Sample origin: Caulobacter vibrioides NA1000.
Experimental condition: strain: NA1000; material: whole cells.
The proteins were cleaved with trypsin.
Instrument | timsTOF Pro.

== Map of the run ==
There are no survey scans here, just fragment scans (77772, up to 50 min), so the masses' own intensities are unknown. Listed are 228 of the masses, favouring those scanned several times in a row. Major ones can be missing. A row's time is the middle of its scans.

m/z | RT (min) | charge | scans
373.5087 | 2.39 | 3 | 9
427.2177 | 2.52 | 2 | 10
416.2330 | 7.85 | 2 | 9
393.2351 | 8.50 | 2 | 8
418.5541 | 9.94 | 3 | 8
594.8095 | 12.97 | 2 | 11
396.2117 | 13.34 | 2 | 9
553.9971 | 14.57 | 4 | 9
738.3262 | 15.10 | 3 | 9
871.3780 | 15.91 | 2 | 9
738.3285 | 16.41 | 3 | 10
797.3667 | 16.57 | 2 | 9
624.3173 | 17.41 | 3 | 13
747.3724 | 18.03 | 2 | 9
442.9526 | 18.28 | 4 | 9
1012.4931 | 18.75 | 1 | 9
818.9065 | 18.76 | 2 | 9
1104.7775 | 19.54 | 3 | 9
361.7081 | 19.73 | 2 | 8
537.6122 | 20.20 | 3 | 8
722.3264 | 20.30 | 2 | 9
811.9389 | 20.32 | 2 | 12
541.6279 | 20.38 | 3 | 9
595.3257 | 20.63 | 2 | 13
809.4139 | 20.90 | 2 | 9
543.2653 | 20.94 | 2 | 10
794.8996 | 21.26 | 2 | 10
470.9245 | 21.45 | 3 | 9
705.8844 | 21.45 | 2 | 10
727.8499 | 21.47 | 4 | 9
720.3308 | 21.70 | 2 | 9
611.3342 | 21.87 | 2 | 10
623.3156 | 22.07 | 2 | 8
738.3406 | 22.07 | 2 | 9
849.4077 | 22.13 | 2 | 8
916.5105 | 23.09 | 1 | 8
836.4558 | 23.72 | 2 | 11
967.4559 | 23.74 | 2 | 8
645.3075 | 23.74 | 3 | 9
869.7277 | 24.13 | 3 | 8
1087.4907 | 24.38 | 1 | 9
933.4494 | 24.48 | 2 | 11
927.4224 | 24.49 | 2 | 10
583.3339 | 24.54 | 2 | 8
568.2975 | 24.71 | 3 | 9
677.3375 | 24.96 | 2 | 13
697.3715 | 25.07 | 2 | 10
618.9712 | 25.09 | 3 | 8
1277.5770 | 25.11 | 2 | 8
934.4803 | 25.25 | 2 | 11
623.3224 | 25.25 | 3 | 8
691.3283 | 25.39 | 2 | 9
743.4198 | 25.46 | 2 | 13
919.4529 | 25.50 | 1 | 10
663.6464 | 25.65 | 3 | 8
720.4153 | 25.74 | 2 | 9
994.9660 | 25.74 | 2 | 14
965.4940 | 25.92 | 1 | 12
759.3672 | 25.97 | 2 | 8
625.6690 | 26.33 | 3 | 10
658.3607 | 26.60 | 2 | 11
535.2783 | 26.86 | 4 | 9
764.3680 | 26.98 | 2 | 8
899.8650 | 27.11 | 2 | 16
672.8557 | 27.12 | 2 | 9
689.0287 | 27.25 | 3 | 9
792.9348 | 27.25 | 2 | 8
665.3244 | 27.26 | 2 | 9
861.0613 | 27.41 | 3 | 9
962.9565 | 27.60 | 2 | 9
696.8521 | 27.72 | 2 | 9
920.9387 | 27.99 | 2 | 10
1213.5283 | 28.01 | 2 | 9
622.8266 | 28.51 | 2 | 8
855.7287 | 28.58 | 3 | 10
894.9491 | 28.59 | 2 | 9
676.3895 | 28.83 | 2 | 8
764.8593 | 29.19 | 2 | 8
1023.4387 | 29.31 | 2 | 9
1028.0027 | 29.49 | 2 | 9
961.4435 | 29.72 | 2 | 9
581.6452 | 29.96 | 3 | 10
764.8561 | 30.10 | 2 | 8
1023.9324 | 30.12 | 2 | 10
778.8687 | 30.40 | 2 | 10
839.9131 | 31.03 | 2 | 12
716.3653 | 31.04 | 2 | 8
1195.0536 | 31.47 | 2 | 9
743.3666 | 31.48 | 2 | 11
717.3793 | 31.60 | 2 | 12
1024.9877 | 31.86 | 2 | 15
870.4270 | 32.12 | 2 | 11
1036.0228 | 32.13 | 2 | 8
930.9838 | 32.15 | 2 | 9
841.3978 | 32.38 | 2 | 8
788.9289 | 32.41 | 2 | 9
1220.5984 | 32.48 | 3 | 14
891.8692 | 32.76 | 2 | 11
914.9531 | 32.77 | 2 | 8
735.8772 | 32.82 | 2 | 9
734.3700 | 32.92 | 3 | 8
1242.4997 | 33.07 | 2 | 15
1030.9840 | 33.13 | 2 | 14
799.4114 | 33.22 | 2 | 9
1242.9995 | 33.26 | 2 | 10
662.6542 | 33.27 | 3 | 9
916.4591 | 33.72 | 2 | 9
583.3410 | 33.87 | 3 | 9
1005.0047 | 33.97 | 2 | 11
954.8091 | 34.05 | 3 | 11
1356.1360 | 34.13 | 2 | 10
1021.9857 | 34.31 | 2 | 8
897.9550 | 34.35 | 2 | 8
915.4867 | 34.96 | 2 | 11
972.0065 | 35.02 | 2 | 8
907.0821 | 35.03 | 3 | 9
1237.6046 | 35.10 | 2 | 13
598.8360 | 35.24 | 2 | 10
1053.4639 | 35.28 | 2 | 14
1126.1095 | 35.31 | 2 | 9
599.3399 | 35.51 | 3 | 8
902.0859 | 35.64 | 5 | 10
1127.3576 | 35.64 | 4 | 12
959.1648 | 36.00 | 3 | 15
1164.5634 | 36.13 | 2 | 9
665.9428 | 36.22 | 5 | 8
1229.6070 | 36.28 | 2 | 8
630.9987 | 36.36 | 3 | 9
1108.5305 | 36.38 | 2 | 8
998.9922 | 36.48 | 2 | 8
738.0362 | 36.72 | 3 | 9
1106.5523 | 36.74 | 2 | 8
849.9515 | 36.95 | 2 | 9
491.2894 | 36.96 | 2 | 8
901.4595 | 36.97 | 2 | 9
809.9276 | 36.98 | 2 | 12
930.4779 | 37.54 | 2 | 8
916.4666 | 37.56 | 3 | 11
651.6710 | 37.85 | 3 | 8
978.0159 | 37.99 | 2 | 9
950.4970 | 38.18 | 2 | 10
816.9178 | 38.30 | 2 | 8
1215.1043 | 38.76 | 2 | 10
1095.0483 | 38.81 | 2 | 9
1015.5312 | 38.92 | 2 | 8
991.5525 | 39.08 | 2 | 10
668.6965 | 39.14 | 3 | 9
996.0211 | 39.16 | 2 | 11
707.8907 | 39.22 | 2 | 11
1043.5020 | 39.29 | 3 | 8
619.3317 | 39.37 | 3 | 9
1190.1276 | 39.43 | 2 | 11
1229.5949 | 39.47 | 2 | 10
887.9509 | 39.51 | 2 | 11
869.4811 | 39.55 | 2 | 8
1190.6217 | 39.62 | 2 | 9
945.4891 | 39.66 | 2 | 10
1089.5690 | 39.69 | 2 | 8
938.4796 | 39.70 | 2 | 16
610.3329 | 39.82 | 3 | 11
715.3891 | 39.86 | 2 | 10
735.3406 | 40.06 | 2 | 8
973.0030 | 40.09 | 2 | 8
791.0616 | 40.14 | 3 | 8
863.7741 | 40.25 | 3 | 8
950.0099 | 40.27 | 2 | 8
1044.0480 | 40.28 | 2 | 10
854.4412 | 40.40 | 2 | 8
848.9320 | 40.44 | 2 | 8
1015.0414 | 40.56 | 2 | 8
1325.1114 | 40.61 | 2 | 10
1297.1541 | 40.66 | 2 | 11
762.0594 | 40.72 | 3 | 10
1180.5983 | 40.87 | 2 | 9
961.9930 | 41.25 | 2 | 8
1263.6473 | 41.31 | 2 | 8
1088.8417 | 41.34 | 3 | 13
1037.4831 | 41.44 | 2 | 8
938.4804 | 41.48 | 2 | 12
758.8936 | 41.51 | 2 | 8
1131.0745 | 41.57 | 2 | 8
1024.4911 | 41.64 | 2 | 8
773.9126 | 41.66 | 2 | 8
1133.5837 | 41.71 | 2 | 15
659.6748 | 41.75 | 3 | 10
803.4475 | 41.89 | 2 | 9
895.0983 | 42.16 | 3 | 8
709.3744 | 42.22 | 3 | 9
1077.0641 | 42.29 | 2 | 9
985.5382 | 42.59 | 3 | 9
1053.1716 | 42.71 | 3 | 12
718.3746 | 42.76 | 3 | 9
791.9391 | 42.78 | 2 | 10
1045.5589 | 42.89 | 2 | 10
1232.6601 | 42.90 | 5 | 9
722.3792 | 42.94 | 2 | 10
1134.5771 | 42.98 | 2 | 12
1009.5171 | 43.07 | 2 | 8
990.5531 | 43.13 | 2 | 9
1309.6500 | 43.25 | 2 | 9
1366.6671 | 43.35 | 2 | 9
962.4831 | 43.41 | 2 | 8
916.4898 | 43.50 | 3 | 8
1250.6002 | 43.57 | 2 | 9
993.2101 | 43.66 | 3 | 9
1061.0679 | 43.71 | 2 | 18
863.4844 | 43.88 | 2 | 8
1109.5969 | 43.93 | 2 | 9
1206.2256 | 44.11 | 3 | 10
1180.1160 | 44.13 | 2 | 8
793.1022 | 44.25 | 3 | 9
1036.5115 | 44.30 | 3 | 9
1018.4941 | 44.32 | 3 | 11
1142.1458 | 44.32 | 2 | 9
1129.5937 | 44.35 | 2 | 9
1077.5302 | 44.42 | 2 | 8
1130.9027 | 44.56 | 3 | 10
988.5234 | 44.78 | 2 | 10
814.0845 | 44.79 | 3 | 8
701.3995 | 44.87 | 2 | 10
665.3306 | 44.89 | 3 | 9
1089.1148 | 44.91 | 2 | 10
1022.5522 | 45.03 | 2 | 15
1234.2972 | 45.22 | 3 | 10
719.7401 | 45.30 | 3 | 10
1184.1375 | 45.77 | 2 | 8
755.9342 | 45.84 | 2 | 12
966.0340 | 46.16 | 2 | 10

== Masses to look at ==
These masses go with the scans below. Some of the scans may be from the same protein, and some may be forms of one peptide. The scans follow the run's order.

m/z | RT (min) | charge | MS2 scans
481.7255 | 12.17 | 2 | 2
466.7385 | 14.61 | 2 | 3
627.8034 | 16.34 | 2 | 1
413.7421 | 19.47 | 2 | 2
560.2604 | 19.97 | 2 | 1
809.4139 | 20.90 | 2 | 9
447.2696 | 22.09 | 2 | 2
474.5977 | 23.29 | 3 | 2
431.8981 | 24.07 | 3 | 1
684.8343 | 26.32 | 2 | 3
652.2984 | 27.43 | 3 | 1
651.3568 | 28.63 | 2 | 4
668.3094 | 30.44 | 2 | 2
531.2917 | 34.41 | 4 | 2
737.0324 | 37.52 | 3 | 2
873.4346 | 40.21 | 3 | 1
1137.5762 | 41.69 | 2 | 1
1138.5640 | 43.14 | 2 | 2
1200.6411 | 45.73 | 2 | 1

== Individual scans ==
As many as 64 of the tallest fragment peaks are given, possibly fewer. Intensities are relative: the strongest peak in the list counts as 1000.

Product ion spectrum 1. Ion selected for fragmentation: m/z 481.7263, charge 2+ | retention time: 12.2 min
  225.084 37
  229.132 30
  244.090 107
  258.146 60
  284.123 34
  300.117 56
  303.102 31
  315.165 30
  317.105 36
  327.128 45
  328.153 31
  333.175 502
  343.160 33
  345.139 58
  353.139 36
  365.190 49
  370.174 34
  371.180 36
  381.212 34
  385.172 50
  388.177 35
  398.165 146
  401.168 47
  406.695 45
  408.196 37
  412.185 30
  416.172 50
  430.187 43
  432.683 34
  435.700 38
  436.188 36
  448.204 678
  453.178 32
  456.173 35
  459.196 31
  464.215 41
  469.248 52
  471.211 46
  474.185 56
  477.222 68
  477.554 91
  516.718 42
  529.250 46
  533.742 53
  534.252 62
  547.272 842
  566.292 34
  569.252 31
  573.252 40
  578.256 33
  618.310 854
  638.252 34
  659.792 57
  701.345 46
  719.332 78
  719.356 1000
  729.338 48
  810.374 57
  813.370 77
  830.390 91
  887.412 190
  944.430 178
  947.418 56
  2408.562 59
Sequences that fit:
1. GGETAVDGEK	very strong
Marked peaks:
333.175  y3
448.204  y4
547.272  y5
618.310  y6
719.356  y7
244.090  b3
345.139  b4
416.172  b5
258.146  y2-H2O
315.165  y3-H2O
430.187  y4-H2O
701.345  y7-H2O
830.390  y8-H2O
887.412  y9-H2O
327.128  b4-H2O
398.165  b5-H2O
343.160  AVDG internal
401.168  VDGE internal

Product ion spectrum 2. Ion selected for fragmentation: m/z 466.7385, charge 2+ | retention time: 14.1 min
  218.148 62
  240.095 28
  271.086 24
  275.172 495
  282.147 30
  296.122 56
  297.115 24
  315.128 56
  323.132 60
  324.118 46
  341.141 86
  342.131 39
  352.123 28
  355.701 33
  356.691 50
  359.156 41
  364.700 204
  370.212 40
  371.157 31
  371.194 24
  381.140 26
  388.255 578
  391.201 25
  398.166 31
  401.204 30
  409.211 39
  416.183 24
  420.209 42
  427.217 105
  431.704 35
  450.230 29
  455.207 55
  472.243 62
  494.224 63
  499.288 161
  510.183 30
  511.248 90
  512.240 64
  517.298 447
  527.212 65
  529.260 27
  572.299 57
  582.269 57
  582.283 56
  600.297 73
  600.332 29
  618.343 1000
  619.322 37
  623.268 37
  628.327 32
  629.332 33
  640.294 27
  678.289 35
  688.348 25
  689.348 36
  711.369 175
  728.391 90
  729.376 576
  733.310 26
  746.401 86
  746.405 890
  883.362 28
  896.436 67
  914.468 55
Sequences that fit:
1. GEQTEIGAK	very strong
Marked peaks:
218.148  y2
275.172  y3
388.255  y4
517.298  y5
618.343  y6
746.405  y7
315.128  b3
416.183  b4
499.288  y5-H2O
600.332  y6-H2O
728.391  y7-H2O
729.376  y7-NH3
364.700  y7-H2O²⁺
297.115  b3-H2O
398.166  b4-H2O
527.212  b5-H2O
640.294  b6-H2O
359.156  EQT internal
371.194  EIGA internal
401.204  TEIG internal
472.243  QTEI internal

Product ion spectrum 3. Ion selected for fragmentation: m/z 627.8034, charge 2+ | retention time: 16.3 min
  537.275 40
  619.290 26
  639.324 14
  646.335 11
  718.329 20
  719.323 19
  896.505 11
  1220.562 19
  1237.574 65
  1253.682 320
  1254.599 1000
Sequences that fit:
1. RFGQNDAYGAR	weak
Marked peaks:
537.275  y5
718.329  b6
619.290  parent-NH3²⁺
1254.599  parent

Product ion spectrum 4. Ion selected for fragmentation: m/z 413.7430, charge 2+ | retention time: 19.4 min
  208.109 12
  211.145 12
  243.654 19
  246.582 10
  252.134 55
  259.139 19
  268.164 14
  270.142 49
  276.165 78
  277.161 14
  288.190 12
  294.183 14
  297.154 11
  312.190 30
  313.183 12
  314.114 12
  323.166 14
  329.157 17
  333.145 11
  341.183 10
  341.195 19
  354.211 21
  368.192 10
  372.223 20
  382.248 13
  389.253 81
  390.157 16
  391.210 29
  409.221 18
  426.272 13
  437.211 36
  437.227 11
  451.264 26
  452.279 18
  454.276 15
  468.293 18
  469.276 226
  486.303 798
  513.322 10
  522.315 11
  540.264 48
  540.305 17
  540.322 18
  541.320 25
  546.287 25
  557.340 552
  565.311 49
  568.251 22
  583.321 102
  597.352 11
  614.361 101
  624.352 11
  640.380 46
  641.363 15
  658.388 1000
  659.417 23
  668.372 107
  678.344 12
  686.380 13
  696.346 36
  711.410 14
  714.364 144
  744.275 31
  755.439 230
Sequences that fit:
1. APTAPLTR	very strong
Marked peaks:
276.165  y2
389.253  y3
486.303  y4
243.654  y4²⁺
557.340  y5
658.388  y6
755.439  y7
270.142  b3
341.183  b4
259.139  y2-NH3
372.223  y3-NH3
468.293  y4-H2O
469.276  y4-NH3
540.322  y5-NH3
640.380  y6-H2O
641.363  y6-NH3
252.134  b3-H2O
323.166  b4-H2O
211.145  PL internal
294.183  PLT-H2O internal
312.190  PLT internal

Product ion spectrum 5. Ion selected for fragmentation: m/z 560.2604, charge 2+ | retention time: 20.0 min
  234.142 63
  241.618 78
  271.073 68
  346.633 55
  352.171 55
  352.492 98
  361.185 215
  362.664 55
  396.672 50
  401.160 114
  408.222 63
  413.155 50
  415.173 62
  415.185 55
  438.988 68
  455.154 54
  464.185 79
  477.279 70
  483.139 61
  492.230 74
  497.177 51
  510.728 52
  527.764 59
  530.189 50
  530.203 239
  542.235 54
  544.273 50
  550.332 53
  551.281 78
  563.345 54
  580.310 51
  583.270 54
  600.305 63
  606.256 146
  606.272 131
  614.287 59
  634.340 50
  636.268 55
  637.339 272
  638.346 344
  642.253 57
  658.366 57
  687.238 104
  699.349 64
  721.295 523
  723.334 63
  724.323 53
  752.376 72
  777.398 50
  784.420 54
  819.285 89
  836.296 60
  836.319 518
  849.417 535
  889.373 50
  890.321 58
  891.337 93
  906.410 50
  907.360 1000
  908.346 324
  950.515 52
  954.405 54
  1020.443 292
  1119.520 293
Sequences that fit:
1. VLADDNMEGR	very strong
Marked peaks:
361.185  y3
492.230  y4
606.272  y5
721.295  y6
836.319  y7
907.360  y8
1020.443  y9
510.728  y9²⁺
819.285  y7-NH3
890.321  y8-NH3
1119.520  parent
415.185  LADD internal

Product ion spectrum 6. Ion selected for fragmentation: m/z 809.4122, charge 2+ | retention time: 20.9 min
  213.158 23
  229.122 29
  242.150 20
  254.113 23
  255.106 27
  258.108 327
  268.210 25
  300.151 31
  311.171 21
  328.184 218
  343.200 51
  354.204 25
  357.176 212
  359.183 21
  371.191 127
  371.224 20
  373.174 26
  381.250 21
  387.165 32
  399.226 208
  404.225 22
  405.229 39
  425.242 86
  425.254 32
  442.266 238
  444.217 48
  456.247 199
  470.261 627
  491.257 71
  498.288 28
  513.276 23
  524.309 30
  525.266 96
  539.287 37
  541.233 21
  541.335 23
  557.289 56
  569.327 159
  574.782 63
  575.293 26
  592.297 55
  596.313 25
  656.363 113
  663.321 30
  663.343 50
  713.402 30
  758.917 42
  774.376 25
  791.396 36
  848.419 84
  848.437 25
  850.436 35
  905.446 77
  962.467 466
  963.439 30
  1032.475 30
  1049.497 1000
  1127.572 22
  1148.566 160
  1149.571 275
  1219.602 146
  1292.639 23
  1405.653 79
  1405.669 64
Sequences that fit:
1. VIDAAVSGGGQATSTQR	very strong
Marked peaks:
404.225  y3
491.257  y4
592.297  y5
663.343  y6
791.396  y7
848.419  y8
905.446  y9
962.467  y10
1049.497  y11
1148.566  y12
574.782  y12²⁺
1219.602  y13
1405.669  y15
213.158  b2
328.184  b3
399.226  b4
470.261  b5
569.327  b6
656.363  b7
1127.572  b13
774.376  y7-NH3
444.217  y9-H2O²⁺
1032.475  y11-NH3
442.266  a5
541.335  a6
242.150  AAV internal
258.108  DAA internal
357.176  DAAV internal
371.191  IDAA internal

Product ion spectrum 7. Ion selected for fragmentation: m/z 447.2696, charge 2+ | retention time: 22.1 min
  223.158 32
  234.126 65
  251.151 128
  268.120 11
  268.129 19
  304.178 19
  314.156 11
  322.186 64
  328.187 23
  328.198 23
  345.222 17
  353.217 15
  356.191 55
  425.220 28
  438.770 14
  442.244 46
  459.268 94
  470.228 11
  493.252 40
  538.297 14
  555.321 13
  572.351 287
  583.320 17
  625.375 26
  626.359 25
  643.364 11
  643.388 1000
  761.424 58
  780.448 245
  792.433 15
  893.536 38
Sequences that fit:
1. LHALNGLR	very strong
Marked peaks:
345.222  y3
459.268  y4
572.351  y5
643.388  y6
780.448  y7
251.151  b2
322.186  b3
328.198  y3-NH3
442.244  y4-NH3
555.321  y5-NH3
626.359  y6-NH3
304.178  b3-H2O
223.158  a2
893.536  parent
356.191  ALNG internal

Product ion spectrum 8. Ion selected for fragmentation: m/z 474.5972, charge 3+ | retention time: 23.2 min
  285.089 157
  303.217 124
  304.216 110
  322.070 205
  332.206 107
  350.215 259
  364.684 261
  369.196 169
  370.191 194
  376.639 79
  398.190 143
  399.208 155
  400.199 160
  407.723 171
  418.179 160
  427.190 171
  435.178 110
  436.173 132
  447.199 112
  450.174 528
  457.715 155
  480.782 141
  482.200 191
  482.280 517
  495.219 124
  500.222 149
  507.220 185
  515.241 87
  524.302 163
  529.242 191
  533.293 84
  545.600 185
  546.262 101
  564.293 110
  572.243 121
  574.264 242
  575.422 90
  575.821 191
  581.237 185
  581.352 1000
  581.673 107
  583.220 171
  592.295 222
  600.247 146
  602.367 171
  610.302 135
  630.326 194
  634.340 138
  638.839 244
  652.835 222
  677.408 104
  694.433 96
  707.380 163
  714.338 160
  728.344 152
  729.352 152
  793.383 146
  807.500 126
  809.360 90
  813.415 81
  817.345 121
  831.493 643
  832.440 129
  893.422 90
Sequences that fit:
1. KGSGNFHIVIHGR	strong
Marked peaks:
369.196  y3
482.280  y4
581.352  y5
694.433  y6
831.493  y7
728.344  b7
677.408  y6-NH3
638.839  y12-NH3²⁺
427.190  b5-NH3
574.264  b6-NH3
350.215  HIV internal

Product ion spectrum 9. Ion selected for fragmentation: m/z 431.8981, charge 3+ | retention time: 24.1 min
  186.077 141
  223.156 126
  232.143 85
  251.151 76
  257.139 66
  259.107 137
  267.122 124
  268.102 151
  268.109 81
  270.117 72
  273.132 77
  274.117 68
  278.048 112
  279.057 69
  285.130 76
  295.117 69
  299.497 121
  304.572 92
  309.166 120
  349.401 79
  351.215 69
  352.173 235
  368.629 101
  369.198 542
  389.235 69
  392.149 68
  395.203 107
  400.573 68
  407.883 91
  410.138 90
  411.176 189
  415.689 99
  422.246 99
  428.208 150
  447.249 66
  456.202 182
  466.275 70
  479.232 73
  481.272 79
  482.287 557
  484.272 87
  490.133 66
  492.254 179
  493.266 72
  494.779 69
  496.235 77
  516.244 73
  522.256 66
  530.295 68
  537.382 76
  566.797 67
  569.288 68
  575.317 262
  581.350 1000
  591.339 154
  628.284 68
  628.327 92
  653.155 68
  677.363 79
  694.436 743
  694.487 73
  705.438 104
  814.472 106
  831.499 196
Compared with scan 8, the neutral mass is about 128.10 Da lighter. Recurring here: scan 8's y3, y4, y5, y6 and y7.
Sequences that fit:
1. GSGNFHIVIHGR	very strong
Marked peaks:
232.143  y2
369.198  y3
482.287  y4
581.350  y5
694.436  y6
831.499  y7
575.317  y10²⁺
352.173  y3-NH3
814.472  y7-NH3
481.272  y8-NH3²⁺
566.797  y10-NH3²⁺
223.156  HI-CO internal
251.151  HI internal
456.202  GNFH internal

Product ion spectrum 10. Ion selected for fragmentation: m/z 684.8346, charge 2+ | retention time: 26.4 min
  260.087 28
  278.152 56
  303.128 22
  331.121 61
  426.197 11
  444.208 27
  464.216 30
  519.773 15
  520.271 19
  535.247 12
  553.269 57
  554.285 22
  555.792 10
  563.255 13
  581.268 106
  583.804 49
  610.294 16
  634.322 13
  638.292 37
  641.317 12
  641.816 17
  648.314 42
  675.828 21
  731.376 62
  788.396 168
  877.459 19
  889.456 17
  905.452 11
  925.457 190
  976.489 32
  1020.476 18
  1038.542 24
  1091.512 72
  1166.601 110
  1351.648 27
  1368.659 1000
Sequences that fit:
1. SDGALHGPGIADMK	very strong
Marked peaks:
278.152  y2
464.216  y4
634.322  y6
731.376  y7
788.396  y8
925.457  y9
1038.542  y10
519.773  y10²⁺
1166.601  y12
583.804  y12²⁺
641.317  y13²⁺
260.087  b3
331.121  b4
444.208  b5
581.268  b6
638.292  b7
905.452  b10
976.489  b11
1091.512  b12
426.197  b5-H2O
563.255  b6-H2O
303.128  a4
553.269  a6
610.294  a7
675.828  parent-H2O²⁺
1368.659  parent
520.271  y10²⁺+i
641.816  y13²⁺+i

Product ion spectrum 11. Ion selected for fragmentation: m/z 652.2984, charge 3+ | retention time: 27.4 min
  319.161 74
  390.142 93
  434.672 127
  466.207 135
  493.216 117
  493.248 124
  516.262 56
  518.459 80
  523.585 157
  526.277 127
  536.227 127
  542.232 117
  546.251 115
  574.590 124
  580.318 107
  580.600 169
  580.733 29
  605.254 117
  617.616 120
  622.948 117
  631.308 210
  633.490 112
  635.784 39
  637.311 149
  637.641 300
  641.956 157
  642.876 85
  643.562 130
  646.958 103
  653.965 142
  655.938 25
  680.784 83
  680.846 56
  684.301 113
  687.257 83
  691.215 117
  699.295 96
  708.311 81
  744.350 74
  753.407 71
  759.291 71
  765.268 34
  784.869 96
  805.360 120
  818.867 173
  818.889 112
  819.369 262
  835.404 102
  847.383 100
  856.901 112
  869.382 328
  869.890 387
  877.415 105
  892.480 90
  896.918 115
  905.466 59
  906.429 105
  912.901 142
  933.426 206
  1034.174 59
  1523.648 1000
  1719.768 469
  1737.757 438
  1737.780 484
Sequences that fit:
1. YSAC(+57.02)RDNRGEWQLTQA	strong
Marked peaks:
319.161  y3
605.254  b10²⁺
1523.648  b12
818.867  b13²⁺
1737.780  b14
869.382  b14²⁺
933.426  b15²⁺
1719.768  b14-H2O
819.369  b13²⁺+i
869.890  b14²⁺+i

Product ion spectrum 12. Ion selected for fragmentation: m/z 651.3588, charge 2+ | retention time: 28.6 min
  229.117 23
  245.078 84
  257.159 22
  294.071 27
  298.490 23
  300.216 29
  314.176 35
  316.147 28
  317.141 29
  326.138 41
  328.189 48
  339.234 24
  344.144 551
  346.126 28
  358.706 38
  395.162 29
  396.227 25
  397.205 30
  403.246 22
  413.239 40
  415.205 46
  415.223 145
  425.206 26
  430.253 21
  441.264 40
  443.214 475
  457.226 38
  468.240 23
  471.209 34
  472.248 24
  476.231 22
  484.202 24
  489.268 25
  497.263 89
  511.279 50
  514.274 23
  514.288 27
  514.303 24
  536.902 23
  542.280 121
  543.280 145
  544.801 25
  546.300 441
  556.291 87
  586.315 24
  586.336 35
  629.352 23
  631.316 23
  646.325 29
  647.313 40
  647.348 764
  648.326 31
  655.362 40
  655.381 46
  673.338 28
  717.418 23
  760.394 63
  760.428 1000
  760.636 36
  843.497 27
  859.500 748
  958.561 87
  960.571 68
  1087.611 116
Sequences that fit:
1. VDEVVITGSQVR	very strong
Marked peaks:
489.268  y4
546.300  y5
647.348  y6
760.428  y7
859.500  y8
430.253  y8²⁺
958.561  y9
1087.611  y10
344.144  b3
443.214  b4
542.280  b5
655.362  b6
257.159  y2-NH3
472.248  y4-NH3
326.138  b3-H2O
425.206  b4-H2O
316.147  a3
514.288  a5
229.117  EV internal
245.078  DE internal
328.189  EVV internal

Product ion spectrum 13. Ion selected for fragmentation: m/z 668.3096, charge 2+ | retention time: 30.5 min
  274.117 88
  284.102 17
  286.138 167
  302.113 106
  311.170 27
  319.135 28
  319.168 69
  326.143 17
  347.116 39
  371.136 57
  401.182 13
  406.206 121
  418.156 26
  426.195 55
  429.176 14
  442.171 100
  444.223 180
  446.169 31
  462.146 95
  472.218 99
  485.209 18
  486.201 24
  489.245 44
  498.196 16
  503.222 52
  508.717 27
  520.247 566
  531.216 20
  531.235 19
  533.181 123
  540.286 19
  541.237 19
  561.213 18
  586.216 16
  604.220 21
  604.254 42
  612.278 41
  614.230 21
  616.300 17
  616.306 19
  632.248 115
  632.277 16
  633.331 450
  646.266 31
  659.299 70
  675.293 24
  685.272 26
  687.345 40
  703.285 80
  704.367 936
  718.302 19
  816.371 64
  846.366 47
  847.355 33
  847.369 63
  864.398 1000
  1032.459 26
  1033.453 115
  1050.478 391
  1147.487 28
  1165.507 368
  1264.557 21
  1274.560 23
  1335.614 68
Sequences that fit:
1. AVDWC(+57.02)AINSGSR	very strong
Marked peaks:
406.206  y4
520.247  y5
633.331  y6
704.367  y7
864.398  y8
1050.478  y9
1165.507  y10
286.138  b3
472.218  b4
632.248  b5
703.285  b6
816.371  b7
503.222  y5-NH3
616.306  y6-NH3
687.345  y7-NH3
847.369  y8-NH3
1032.459  y9-H2O
1033.453  y9-NH3
1147.487  y10-H2O
685.272  b6-H2O
444.223  a4
604.254  a5
675.293  a6
659.299  parent-H2O²⁺
1335.614  parent
274.117  DW-CO internal
302.113  DW internal
347.116  WC(+57.02) internal
401.182  VDW internal
418.156  WC(+57.02)A internal
462.146  DWC(+57.02) internal
531.235  WC(+57.02)AI internal
533.181  DWC(+57.02)A internal
561.213  VDWC(+57.02) internal

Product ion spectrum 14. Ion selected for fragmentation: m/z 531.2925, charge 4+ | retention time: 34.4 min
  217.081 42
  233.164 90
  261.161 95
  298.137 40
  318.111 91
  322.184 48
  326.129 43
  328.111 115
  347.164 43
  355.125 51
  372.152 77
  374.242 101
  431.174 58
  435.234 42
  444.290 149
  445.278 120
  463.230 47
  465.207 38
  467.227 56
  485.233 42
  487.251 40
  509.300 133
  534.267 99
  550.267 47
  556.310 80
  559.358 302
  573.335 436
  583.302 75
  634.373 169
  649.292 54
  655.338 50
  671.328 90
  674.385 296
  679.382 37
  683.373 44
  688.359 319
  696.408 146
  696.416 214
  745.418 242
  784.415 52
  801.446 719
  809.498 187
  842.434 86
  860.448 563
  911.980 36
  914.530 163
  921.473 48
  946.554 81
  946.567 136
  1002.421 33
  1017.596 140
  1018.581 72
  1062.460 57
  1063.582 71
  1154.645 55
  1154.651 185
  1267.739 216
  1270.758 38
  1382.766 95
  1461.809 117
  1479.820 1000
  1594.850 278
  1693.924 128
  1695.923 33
Sequences that fit:
1. IVSEVDPDLHAHLHGLITR	very strong
Marked peaks:
559.358  y5
696.416  y6
809.498  y7
946.554  y8
1017.596  y9
509.300  y9²⁺
1154.651  y10
1267.739  y11
634.373  y11²⁺
1382.766  y12
1479.820  y13
1594.850  y14
1693.924  y15
911.980  y16²⁺
679.382  y6-NH3
683.373  y12-NH3²⁺
1461.809  y13-H2O
431.174  SEVD internal
463.230  PDLH internal
534.267  PDLHA internal
671.328  PDLHAH internal
Looks chimeric with: FLLDQAGVAK/2 at m/z 531.30, with b2 261.161, b3 374.242, y5 445.278, y6 573.335, y7 688.359, y8 801.446, y9 914.530

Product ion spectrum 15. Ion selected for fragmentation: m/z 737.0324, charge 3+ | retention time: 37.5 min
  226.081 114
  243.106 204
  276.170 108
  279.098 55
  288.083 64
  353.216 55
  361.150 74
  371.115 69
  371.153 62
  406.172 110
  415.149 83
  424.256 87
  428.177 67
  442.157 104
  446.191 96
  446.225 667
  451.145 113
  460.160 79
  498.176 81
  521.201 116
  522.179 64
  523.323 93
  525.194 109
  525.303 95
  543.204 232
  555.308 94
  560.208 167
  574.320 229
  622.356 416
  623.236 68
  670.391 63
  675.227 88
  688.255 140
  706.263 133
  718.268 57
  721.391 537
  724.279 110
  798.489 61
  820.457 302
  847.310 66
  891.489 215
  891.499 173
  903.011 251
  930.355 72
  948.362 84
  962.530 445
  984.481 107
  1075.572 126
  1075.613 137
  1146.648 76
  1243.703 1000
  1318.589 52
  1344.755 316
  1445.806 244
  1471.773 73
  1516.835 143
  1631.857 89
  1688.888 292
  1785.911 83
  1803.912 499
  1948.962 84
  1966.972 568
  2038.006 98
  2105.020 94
Sequences that fit:
1. NGAYDGDATTPALAAVFKPSDK	very strong
Marked peaks:
446.225  y4
574.320  y5
721.391  y6
820.457  y7
891.489  y8
962.530  y9
1075.613  y10
1146.648  y11
1243.703  y12
622.356  y12²⁺
1344.755  y13
1445.806  y14
1516.835  y15
1631.857  y16
1688.888  y17
1803.912  y18
1966.972  y19
2038.006  y20
243.106  b3
406.172  b4
521.201  b5
1318.589  b14
1785.911  y18-H2O
1948.962  y19-H2O
226.081  b3-NH3
560.208  b6-H2O
948.362  b10-H2O
276.170  FK internal
279.098  YD internal
288.083  DGD internal
353.216  PALA internal
424.256  PALAA internal
451.145  YDGD internal
523.323  PALAAV internal

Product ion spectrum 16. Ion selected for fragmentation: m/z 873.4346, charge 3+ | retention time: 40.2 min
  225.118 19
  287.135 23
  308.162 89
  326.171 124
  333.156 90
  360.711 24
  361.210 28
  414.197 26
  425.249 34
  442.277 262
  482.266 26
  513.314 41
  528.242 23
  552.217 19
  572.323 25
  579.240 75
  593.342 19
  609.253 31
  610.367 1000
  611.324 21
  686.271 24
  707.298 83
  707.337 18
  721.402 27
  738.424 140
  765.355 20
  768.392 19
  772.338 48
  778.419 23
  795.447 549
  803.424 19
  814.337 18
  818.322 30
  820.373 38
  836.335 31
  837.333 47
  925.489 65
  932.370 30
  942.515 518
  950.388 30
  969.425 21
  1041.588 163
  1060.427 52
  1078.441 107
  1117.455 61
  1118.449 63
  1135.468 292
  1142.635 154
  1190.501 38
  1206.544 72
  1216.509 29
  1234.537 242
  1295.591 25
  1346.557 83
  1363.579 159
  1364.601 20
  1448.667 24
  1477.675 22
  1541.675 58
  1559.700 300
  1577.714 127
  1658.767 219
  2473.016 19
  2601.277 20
Sequences that fit:
1. YTAGGEQENQGVELTVFGQPAPGLR	very strong
Marked peaks:
442.277  y4
513.314  y5
610.367  y6
738.424  y7
795.447  y8
942.515  y9
1041.588  y10
1142.635  y11
579.240  b6
707.298  b7
836.335  b8
950.388  b9
1078.441  b10
1135.468  b11
1234.537  b12
1363.579  b13
1577.714  b15
425.249  y4-NH3
593.342  y6-NH3
721.402  y7-NH3
778.419  y8-NH3
925.489  y9-NH3
818.322  b8-H2O
932.370  b9-H2O
1060.427  b10-H2O
1117.455  b11-H2O
1118.449  b11-NH3
1216.509  b12-H2O
1346.557  b13-NH3
1559.700  b15-H2O
1658.767  b16-H2O
308.162  a3
1206.544  a12
287.135  TAGG internal
333.156  FGQ internal
414.197  QGVE internal

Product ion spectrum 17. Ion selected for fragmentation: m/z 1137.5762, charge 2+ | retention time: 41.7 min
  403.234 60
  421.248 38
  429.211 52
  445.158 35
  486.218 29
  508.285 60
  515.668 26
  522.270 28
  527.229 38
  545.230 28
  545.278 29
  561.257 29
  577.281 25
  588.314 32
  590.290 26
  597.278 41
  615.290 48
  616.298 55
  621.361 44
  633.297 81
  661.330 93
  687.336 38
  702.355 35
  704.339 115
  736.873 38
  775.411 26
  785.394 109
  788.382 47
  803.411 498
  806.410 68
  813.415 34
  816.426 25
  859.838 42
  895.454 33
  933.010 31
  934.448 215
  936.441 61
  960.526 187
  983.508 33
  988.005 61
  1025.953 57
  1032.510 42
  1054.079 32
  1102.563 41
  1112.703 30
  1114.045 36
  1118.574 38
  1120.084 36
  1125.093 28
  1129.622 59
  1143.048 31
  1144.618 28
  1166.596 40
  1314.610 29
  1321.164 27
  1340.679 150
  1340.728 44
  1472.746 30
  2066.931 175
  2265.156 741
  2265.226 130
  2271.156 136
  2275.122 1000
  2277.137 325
Sequences that fit:
1. AAASQGFAVMPDPAPNQLSFVR	strong
Marked peaks:
421.248  y3
508.285  y4
621.361  y5
960.526  y8
1340.679  y12
429.211  b5
633.297  b7
704.339  b8
803.411  b9
934.448  b10
1314.610  b14
615.290  b7-H2O
785.394  b9-H2O
775.411  a9

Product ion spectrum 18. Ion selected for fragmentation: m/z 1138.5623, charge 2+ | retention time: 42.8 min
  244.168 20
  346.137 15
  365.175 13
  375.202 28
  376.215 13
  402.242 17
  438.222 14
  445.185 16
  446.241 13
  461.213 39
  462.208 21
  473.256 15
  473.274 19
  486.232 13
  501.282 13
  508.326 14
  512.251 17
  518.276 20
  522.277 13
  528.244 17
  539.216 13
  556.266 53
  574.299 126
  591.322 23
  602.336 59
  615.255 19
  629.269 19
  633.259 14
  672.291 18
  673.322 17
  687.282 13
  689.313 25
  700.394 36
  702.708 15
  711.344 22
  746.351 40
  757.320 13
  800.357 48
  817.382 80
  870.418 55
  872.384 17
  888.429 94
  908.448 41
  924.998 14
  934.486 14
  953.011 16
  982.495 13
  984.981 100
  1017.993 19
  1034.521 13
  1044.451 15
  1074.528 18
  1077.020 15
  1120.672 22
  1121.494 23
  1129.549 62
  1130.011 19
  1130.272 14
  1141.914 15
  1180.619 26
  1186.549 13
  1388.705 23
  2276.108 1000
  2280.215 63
Sequences that fit:
1. GANAFLN(+0.98)GAAPGGSGVGGAFNLMPK	very strong
Marked peaks:
244.168  y2
375.202  y3
602.336  y5
934.486  y9
1388.705  y15
908.448  y20²⁺
1074.528  y23²⁺
461.213  b5
574.299  b6
689.313  b7
746.351  b8
817.382  b9
888.429  b10
1186.549  b14
672.291  b7-NH3
800.357  b9-NH3
870.418  b10-H2O
1129.549  parent-H2O²⁺
2276.108  parent
446.241  NAFL internal

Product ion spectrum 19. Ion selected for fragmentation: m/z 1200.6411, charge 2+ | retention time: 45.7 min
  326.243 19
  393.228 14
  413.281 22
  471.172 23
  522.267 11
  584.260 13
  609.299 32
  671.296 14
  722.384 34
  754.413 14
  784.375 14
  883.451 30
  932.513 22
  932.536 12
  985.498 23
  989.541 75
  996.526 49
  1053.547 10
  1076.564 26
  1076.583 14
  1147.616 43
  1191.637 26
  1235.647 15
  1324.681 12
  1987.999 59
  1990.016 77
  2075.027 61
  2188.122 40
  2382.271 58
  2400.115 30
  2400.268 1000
Sequences that fit:
1. VLLSPDEEIGSIASGPILSEFAR	very strong
Marked peaks:
393.228  y3
522.267  y4
609.299  y5
722.384  y6
932.513  y8
989.541  y9
1076.583  y10
1147.616  y11
1987.999  y19
2075.027  y20
2188.122  y21
326.243  b3
413.281  b4
754.413  b7
883.451  b8
996.526  b9
1053.547  b10
1324.681  b13
985.498  y19-H2O²⁺
1235.647  b12-H2O
1990.016  b20-H2O
1191.637  parent-H2O²⁺
2400.268  parent
471.172  PDEE internal
584.260  PDEEI internal

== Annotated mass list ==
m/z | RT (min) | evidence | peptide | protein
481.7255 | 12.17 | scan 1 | GGETAVDGEK | TonB-dependent receptor (A0A0H3CAJ6)
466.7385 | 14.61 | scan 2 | GEQTEIGAK | TonB-dependent receptor (A0A0H3CAJ6)
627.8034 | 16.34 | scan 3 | RFGQNDAYGAR (uncertain) | TonB-dependent receptor (A0A0H3CAJ6), if the peptide is right
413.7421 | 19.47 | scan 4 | APTAPLTR | TonB-dependent receptor (A0A0H3CAJ6)
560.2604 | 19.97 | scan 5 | VLADDNMEGR | M28-family zinc peptidase (A0A0H3CB63)
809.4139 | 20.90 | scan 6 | VIDAAVSGGGQATSTQR | 17 kDa surface antigen (A0A0H3C5P3)
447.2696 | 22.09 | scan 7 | LHALNGLR | Carboxypeptidase G2 (A0A0H3C8N3)
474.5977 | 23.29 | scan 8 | KGSGNFHIVIHGR | Carboxypeptidase G2 (A0A0H3C8N3)
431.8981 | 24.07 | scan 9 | GSGNFHIVIHGR | Carboxypeptidase G2 (A0A0H3C8N3)
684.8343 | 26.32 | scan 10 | SDGALHGPGIADMK | Carboxypeptidase G2 (A0A0H3C8N3)
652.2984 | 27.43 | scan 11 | YSAC(+57.02)RDNRGEWQLTQA | 17 kDa surface antigen (A0A0H3C5P3)
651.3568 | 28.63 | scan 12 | VDEVVITGSQVR | TonB-dependent receptor (A0A0H3CAJ6)
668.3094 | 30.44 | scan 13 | AVDWC(+57.02)AINSGSR | Carboxypeptidase G2 (A0A0H3C8N3)
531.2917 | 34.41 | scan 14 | IVSEVDPDLHAHLHGLITR | Carboxypeptidase G2 (A0A0H3C8N3)
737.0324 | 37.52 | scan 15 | NGAYDGDATTPALAAVFKPSDK | TonB-dependent receptor (A0A0H3CAJ6)
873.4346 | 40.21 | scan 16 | YTAGGEQENQGVELTVFGQPAPGLR | TonB-dependent receptor (A0A0H3CAJ6)
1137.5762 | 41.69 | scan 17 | AAASQGFAVMPDPAPNQLSFVR | M28-family zinc peptidase (A0A0H3CB63)
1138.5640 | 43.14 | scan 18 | GANAFLN(+0.98)GAAPGGSGVGGAFNLMPK | TonB-dependent receptor (A0A0H3CAJ6)
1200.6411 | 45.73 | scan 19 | VLLSPDEEIGSIASGPILSEFAR | Carboxypeptidase G2 (A0A0H3C8N3)

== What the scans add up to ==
- Scans 1, 2, 4, 12, 15, 16 and 18: 7 peptides of TonB-dependent receptor (CCNA_03023, A0A0H3CAJ6). These scans cover residues 32-43, 152-176, 178-185, 222-231, 468-489, 527-535 and 564-588 of its 721 residues. Scan 3 may belong here too.
- Scans 5 and 17: 2 peptides of M28-family zinc peptidase (CCNA_02662, A0A0H3CB63). These scans cover residues 41-50 and 423-444 of its 534 residues.
- Scans 6 and 11: 2 peptides of 17 kDa surface antigen (CCNA_00359, A0A0H3C5P3). These scans cover residues 233-265 of its 265 residues.
- Scans 7, 8, 9, 10, 13, 14 and 19: 7 peptides of Carboxypeptidase G2 (CCNA_01677, A0A0H3C8N3). These scans cover residues 25-36, 120-133, 159-181, 203-215, 240-247 and 294-312 of its 414 residues.